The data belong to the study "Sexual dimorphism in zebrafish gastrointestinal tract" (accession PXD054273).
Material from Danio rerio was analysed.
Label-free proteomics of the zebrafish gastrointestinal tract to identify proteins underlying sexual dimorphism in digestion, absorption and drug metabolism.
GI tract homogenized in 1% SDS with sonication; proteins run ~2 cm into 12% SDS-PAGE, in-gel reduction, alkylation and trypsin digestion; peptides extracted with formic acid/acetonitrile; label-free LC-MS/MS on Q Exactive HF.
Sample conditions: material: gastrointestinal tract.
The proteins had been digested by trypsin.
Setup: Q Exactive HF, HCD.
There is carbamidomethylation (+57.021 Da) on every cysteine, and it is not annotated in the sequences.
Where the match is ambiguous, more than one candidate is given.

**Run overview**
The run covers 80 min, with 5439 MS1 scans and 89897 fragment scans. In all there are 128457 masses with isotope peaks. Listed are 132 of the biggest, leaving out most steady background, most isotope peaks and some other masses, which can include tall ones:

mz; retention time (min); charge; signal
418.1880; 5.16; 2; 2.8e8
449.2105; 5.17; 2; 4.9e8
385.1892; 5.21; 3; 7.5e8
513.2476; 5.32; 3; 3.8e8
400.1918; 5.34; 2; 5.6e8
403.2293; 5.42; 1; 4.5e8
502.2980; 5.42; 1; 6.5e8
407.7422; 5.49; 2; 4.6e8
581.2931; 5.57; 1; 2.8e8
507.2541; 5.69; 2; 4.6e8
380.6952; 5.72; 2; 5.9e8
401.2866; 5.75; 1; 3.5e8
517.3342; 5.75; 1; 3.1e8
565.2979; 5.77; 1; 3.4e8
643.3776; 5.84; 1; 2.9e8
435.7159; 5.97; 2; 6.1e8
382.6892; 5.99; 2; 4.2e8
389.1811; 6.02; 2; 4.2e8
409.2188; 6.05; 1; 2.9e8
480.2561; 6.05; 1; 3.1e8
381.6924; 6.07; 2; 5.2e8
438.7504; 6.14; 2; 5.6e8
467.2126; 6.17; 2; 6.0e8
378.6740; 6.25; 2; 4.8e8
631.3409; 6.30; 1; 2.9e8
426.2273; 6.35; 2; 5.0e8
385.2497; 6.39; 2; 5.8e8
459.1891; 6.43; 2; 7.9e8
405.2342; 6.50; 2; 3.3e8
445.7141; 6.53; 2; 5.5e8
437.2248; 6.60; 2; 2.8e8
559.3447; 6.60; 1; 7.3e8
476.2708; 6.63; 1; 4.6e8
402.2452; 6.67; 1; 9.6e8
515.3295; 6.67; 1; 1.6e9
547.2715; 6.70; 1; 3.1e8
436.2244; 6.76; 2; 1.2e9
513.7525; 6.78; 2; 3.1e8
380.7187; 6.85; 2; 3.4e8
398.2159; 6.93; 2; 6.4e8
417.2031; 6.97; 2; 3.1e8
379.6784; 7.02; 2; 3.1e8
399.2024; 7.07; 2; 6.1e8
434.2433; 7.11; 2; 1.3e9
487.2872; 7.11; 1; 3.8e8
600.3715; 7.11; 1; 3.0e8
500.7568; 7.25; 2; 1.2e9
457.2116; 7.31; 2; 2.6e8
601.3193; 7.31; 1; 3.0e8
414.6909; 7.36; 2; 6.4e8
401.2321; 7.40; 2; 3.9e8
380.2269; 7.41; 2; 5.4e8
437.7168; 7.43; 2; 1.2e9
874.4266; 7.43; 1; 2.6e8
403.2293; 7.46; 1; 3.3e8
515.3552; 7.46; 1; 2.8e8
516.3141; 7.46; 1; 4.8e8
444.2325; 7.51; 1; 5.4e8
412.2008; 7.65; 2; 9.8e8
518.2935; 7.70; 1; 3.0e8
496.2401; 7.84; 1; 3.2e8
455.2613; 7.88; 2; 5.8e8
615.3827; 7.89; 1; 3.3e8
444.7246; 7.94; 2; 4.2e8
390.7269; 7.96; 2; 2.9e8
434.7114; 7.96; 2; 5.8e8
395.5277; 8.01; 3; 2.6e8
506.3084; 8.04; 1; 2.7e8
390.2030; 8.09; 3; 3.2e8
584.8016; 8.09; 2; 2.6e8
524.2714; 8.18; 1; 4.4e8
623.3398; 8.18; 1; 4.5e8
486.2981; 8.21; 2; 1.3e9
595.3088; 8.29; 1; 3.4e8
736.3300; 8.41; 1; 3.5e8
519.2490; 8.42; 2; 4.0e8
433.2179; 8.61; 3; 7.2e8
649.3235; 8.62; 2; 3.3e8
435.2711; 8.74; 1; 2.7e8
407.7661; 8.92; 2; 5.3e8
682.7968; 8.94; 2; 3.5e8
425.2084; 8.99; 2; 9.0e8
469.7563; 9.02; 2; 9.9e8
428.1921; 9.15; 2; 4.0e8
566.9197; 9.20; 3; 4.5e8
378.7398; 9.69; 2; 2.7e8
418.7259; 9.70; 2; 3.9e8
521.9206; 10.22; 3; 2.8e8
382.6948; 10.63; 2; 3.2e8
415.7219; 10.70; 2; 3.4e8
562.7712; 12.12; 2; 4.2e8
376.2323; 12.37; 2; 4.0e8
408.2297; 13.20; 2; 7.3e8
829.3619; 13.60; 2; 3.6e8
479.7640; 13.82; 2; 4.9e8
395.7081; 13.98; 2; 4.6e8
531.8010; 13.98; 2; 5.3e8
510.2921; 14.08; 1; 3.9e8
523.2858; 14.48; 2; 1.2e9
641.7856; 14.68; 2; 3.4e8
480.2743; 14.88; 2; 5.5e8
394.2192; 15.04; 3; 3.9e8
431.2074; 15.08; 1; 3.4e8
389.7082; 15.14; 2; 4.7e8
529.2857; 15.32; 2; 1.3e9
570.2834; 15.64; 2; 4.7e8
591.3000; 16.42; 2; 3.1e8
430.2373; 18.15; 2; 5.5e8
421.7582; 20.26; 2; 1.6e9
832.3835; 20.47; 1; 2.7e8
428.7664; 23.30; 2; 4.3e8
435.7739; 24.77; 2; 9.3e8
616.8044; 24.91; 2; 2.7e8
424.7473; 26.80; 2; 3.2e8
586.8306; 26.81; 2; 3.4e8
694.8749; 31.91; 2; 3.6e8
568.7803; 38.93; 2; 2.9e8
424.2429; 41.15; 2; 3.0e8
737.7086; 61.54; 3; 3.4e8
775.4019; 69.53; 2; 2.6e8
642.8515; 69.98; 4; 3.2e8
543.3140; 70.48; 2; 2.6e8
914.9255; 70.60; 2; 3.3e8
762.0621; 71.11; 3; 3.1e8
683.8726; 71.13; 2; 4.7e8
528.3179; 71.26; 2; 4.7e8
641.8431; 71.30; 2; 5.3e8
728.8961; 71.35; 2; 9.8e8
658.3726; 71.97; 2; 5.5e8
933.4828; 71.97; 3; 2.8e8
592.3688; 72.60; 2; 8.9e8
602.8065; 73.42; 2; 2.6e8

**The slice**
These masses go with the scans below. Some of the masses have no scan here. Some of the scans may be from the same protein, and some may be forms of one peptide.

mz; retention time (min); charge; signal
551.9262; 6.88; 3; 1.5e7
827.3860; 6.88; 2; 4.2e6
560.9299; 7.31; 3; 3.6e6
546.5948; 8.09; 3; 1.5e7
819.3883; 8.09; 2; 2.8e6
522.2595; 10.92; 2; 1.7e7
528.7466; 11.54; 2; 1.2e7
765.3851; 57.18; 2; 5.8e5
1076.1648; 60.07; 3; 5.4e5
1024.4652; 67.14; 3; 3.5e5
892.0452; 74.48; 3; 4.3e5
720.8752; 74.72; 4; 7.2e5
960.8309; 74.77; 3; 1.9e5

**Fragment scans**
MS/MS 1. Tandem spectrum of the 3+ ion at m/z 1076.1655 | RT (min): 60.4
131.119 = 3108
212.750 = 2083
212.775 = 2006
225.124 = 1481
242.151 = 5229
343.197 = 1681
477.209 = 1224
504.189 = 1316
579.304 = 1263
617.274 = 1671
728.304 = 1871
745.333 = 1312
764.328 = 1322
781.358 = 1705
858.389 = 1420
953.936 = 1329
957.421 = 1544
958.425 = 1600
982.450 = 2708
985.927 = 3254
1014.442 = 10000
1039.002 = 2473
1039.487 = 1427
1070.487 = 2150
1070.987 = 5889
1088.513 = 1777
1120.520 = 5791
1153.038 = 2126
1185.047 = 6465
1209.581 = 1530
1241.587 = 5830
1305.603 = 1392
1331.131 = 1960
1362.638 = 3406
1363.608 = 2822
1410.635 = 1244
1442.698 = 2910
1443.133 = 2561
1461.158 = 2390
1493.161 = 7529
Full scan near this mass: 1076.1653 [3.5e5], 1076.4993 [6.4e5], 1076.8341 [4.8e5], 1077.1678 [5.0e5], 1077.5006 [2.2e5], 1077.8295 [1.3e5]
Identified fragments:
579.304 y4
781.358 y6
477.209 y8^2
764.328 y14^2
957.421 y18^2
985.927 y19^2
1014.442 y20^2
1070.987 y21^2
1120.520 y22^2
1185.047 y23^2
1241.587 y24^2
1305.603 y25^2
1362.638 y26^2
1493.161 y28^2
242.151 b2
343.197 b3
617.274 b5
745.333 b6
953.936 y19-64^2
1088.513 y22-64^2
1153.038 y23-64^2
1209.581 y24-64^2
225.124 b2-17
728.304 b6-17
1070.487 precursor-17^3
504.189 internal-QTCN
Possible identities:
- LQTCNQLEVLGGPTSTSGPFGEGDSDTM(ox)RR [99%]

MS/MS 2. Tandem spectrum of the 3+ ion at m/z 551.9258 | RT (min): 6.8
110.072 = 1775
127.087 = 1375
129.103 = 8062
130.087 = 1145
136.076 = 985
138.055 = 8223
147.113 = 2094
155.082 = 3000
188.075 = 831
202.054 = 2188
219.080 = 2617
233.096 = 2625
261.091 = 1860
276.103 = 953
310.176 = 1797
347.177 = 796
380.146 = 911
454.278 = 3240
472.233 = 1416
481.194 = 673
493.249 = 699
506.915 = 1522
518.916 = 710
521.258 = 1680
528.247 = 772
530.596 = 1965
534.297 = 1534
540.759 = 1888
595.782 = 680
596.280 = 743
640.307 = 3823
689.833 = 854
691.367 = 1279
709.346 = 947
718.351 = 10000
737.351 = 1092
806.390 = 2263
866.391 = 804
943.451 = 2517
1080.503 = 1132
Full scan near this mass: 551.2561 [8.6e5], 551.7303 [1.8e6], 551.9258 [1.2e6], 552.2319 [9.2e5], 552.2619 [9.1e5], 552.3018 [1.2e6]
Identified fragments:
147.113 y1
521.258 y5
691.367 y7
806.390 y8
943.451 y9
472.233 y9^2
1080.503 y10
540.759 y10^2
640.307 y12^2
718.351 y14^2
528.247 y15^3
219.080 b2
276.103 b3
129.103 y1-18
130.087 y1-17
595.782 y11-18^2
596.280 y11-17^2
709.346 y14-18^2
155.082 b2-64
530.596 precursor-64^3
110.072 imm(H)
Possible identities:
- AM(ox)GVAQHHDAVSGTEK [99%]

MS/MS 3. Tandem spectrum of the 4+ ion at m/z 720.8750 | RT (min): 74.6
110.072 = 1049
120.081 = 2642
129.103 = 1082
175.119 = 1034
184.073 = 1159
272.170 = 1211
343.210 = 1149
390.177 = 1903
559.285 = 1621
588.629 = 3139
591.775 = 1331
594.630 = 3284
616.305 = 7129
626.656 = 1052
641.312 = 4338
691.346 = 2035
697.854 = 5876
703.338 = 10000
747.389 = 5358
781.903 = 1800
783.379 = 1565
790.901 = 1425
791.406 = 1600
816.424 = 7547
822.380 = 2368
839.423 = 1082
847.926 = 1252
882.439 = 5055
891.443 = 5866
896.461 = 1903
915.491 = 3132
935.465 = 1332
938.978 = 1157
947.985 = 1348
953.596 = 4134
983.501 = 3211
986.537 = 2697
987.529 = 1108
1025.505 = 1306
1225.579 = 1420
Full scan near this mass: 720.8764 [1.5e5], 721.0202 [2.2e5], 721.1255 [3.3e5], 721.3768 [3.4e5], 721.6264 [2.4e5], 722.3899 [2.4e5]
Identified fragments:
175.119 y1
272.170 y2
343.210 y3
559.285 y5
616.305 y6
703.338 y7
816.424 y8
915.491 y9
591.775 b10^2
641.312 b11^2
697.854 b12^2
747.389 b13^2
790.901 b14^2
847.926 b15^2
891.443 b16^2
594.630 b16^3
947.985 b17^2
983.501 b18^2
781.903 b14-18^2
882.439 b16-18^2
938.978 b17-18^2
110.072 imm(H)
791.406 b14^2 isotope
Possible identities:
- RLATGWAHCEVLVSNSLAVLSGSEAPR [99%]

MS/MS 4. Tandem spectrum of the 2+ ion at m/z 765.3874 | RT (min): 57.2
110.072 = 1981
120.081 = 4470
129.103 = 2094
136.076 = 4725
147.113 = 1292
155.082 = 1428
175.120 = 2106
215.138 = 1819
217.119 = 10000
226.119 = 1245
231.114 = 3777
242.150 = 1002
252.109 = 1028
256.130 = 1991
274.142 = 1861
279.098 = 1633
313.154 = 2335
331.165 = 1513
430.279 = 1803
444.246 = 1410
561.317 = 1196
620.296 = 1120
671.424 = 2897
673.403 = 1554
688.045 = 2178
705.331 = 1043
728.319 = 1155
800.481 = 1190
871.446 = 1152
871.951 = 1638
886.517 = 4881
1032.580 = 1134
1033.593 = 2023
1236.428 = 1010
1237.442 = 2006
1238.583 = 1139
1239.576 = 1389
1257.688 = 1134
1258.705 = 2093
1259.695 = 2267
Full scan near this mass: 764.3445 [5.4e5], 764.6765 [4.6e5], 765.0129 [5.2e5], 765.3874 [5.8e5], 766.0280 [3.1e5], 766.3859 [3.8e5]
Identified fragments:
217.119 y2
274.142 y3
331.165 y4
444.246 y5
242.150 b2
256.130 y3-18
313.154 y4-18
Possible identities:
- LQTCNQLEVLGGPT [85%]
- something unlisted [15%]

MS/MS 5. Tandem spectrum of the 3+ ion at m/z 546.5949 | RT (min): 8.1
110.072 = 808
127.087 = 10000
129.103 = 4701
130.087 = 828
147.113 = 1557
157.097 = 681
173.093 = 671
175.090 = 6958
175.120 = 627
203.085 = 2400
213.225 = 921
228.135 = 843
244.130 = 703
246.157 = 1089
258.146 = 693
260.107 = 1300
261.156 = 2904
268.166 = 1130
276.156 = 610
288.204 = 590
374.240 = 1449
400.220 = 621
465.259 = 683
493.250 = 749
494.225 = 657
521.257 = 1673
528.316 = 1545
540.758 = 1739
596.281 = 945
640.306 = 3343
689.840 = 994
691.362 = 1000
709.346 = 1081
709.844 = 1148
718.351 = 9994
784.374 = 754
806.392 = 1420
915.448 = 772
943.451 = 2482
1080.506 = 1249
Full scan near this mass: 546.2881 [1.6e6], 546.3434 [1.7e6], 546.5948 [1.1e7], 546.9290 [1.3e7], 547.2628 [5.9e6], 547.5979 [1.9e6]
Against scan 2, the neutral mass is about 15.99 Da lighter. The peaks in common include scan 2's y5, y7, y8, y9, y10, y10^2, y12^2 and y14^2. Shifted by that mass: scan 2's b2 to 203.085, b3 to 260.107.
Identified fragments:
147.113 y1
276.156 y2
521.257 y5
691.362 y7
806.392 y8
943.451 y9
1080.506 y10
540.758 y10^2
640.306 y12^2
689.840 y13^2
718.351 y14^2
203.085 b2
260.107 b3
129.103 y1-18
130.087 y1-17
258.146 y2-18
709.346 y14-18^2
709.844 y14-17^2
175.090 a2
157.097 internal-GV
228.135 internal-GVA
244.130 internal-VSG
110.072 imm(H)
Possible identities:
- AMGVAQHHDAVSGTEK [99%]

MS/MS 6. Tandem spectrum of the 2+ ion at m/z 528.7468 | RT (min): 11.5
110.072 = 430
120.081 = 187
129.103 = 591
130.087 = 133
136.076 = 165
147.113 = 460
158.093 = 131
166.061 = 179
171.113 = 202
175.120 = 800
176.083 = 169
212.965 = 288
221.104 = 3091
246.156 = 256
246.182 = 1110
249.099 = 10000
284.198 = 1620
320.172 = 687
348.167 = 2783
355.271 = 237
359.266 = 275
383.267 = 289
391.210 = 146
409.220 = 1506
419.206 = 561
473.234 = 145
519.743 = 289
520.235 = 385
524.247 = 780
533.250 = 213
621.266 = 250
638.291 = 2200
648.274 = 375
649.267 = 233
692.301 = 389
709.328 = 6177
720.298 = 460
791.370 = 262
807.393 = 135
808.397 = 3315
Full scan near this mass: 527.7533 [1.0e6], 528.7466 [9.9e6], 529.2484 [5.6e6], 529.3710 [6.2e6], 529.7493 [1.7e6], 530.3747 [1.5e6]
Identified fragments:
175.120 y1
246.156 y2
409.220 y3
524.247 y4
638.291 y5
709.328 y6
808.397 y7
473.234 y8^2
249.099 b2
348.167 b3
419.206 b4
533.250 b5
648.274 b6
158.093 y1-17
391.210 y3-18
621.266 y5-17
692.301 y6-17
791.370 y7-17
221.104 a2
320.172 a3
519.743 precursor-18^2
520.235 precursor-17^2
171.113 internal-VA
110.072 imm(H)
136.076 imm(Y)
Possible identities:
- (pyro)-QHVANDYAR [99%]

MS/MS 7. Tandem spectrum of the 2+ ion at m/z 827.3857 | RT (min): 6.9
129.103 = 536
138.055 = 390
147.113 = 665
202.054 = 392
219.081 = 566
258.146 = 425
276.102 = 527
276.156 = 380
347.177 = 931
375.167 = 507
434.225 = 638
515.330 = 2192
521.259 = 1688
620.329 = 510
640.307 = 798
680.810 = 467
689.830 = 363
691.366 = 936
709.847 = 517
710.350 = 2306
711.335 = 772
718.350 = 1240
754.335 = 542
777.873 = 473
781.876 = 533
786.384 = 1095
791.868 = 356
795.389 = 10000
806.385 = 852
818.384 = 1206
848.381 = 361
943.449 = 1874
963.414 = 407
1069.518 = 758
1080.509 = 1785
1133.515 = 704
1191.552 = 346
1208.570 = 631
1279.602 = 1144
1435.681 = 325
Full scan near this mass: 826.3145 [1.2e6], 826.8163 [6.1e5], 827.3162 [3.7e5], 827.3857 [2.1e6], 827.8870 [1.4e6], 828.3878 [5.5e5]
Same neutral mass as scan 2, in a different charge state and at about the same time. Shared peaks include that scan's y1, y5, y7, y8, y9, y10, y12^2 and y14^2.
Identified fragments:
147.113 y1
276.156 y2
434.225 y4
521.259 y5
620.329 y6
691.366 y7
806.385 y8
943.449 y9
1080.509 y10
1208.570 y11
1279.602 y12
640.307 y12^2
689.830 y13^2
1435.681 y14
718.350 y14^2
791.868 y15^2
219.081 b2
276.102 b3
375.167 b4
711.335 b7
848.381 b8
963.414 b9
1133.515 b11
754.335 b15^2
129.103 y1-18
258.146 y2-18
1191.552 y11-17
709.847 y14-17^2
1069.518 b11-64
680.810 b14-18^2
347.177 a4
795.389 precursor-64^2
818.384 precursor-18^2
Possible identities:
- AM(ox)GVAQHHDAVSGTEK [99%]

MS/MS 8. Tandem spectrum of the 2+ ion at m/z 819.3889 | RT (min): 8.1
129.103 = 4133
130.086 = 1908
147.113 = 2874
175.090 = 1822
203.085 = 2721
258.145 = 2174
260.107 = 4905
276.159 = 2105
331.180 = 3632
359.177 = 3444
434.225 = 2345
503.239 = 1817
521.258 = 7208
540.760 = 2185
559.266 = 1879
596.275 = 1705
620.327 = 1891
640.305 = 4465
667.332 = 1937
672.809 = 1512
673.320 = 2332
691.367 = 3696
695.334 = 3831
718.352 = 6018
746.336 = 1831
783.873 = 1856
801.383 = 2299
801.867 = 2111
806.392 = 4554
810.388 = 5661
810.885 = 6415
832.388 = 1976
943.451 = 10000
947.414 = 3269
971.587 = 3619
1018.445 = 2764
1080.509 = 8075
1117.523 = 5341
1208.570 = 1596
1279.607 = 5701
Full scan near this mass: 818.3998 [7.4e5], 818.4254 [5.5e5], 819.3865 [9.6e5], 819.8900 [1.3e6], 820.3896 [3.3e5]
The same neutral mass as scan 5, in a different charge state and at about the same time. The peaks in common include that scan's y5, y7, y8, y9, y10, y10^2, y12^2 and y14^2.
Identified fragments:
147.113 y1
276.159 y2
434.225 y4
521.258 y5
620.327 y6
691.367 y7
806.392 y8
943.451 y9
1080.509 y10
540.760 y10^2
1208.570 y11
1279.607 y12
640.305 y12^2
718.352 y14^2
783.873 y15^2
203.085 b2
260.107 b3
359.177 b4
695.334 b7
832.388 b8
947.414 b9
1117.523 b11
559.266 b11^2
746.336 b15^2
129.103 y1-18
130.086 y1-17
258.145 y2-18
596.275 y11-17^2
672.809 b14-18^2
175.090 a2
331.180 a4
667.332 a7
810.388 precursor-18^2
810.885 precursor-17^2
Possible identities:
- AMGVAQHHDAVSGTEK [99%]

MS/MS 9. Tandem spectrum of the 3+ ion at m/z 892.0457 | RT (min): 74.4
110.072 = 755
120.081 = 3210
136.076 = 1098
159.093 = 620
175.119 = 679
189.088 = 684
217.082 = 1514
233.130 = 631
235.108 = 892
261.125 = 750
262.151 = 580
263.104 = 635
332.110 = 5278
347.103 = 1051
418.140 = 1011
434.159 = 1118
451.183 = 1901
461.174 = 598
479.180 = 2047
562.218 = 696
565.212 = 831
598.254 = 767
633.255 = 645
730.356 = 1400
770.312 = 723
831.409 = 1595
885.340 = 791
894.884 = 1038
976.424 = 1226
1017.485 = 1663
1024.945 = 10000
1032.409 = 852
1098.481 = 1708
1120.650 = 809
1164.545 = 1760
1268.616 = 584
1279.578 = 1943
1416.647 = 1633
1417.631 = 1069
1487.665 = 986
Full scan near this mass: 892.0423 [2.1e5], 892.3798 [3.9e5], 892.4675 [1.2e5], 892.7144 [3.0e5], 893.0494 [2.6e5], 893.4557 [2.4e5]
Identified fragments:
175.119 y1
262.151 y2
730.356 y6
831.409 y7
1017.485 y8
1164.545 y9
1279.578 y10
1416.647 y11
1487.665 y12
894.884 y15^2
976.424 y16^2
1024.945 y17^2
1098.481 y18^2
217.082 b2
332.110 b3
479.180 b4
461.174 b4-18
189.088 a2
451.183 a4
233.130 internal-PY-28
235.108 internal-YA
261.125 internal-PY
263.104 internal-DF
562.218 internal-PYADD
633.255 internal-PYADDA
110.072 imm(H)
120.081 imm(F)
136.076 imm(Y)
159.093 imm(W)
Possible identities:
- TDDFFPYADDAHDFWTGYFTSR [99%]

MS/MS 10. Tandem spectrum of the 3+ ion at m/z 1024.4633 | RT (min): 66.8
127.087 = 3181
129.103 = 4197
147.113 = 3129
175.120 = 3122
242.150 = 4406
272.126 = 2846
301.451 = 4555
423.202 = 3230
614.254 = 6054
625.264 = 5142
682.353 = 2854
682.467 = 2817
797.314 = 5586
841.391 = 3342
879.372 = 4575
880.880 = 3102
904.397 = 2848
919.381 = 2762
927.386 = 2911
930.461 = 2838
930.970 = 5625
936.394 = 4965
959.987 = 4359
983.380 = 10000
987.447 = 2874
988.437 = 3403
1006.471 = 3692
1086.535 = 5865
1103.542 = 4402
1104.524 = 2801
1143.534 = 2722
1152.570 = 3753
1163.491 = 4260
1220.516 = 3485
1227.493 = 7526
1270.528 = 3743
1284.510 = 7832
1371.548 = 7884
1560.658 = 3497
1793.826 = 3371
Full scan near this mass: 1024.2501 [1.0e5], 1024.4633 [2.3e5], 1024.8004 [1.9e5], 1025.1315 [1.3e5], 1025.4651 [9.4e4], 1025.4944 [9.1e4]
Identified fragments:
175.120 y1
423.202 y3
625.264 y5
797.314 y7
983.380 y9
1227.493 y11
614.254 y11^2
1284.510 y12
1371.548 y13
879.372 y17^2
936.394 y19^2
242.150 b2
987.447 b8
1086.535 b9
919.381 y9-64
1220.516 y12-64
904.397 y19-64^2
927.386 y19-18^2
841.391 b7-17
Possible identities:
- LQTCNQLEVLGGPTSTSGPFGEGDSDTM(ox)R as its M+1 isotope [90%]

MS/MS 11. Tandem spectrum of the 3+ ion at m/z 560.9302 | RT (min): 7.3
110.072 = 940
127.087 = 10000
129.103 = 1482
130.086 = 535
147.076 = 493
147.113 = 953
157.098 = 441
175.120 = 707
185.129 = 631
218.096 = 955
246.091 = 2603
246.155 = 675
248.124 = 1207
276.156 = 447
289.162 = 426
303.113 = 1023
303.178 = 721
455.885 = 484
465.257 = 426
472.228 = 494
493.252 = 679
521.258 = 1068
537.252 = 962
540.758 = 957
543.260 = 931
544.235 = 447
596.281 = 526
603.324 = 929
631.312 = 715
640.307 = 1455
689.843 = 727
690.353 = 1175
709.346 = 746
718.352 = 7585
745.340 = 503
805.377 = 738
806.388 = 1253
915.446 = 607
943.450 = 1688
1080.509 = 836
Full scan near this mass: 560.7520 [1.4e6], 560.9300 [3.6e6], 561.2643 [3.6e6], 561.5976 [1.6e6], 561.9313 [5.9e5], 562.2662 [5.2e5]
Relative to scan 8, the neutral mass is about 43.01 Da heavier. The peaks in common include that scan's y2, y5, y8, y9, y10, y10^2, y12^2 and y14^2. Shifted by that mass: that scan's b2 to 246.091, b3 to 303.113.
Identified fragments:
147.113 y1
276.156 y2
521.258 y5
806.388 y8
943.450 y9
472.228 y9^2
1080.509 y10
540.758 y10^2
640.307 y12^2
689.843 y13^2
718.352 y14^2
246.091 b2
303.113 b3
129.103 y1-18
130.086 y1-17
596.281 y11-17^2
709.346 y14-18^2
218.096 a2
157.098 internal-GV
110.072 imm(H)
Possible identities:
- (carb)-AMGVAQHHDAVSGTEK [60%]
- something unlisted [40%]

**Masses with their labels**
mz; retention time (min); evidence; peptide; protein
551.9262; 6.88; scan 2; AM(ox)GVAQHHDAVSGTEK; man2b1
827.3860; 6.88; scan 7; AM(ox)GVAQHHDAVSGTEK; man2b1
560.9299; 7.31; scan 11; (carb)-AMGVAQHHDAVSGTEK (uncertain); man2b1, if the peptide is right
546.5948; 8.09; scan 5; AMGVAQHHDAVSGTEK; man2b1
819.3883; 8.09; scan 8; AMGVAQHHDAVSGTEK; man2b1
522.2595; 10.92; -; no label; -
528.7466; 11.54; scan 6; (pyro)-QHVANDYAR; man2b1
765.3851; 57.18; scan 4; LQTCNQLEVLGGPT; man2b1
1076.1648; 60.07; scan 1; LQTCNQLEVLGGPTSTSGPFGEGDSDTM(ox)RR; man2b1
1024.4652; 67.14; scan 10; LQTCNQLEVLGGPTSTSGPFGEGDSDTM(ox)R as its M+1 isotope; man2b1
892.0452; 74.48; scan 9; TDDFFPYADDAHDFWTGYFTSR; man2b1
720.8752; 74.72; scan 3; RLATGWAHCEVLVSNSLAVLSGSEAPR; man2b1
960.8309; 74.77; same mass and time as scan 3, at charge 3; RLATGWAHCEVLVSNSLAVLSGSEAPR; man2b1

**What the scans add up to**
- Scans 1, 2, 3, 4, 5, 6, 7, 8, 9 and 10: 7 peptides of Alpha-mannosidase (man2b1, A0A8M2BH83). These scans cover residues 355-376 and 390-471 of its 984 residues. Scan 11 may belong here too.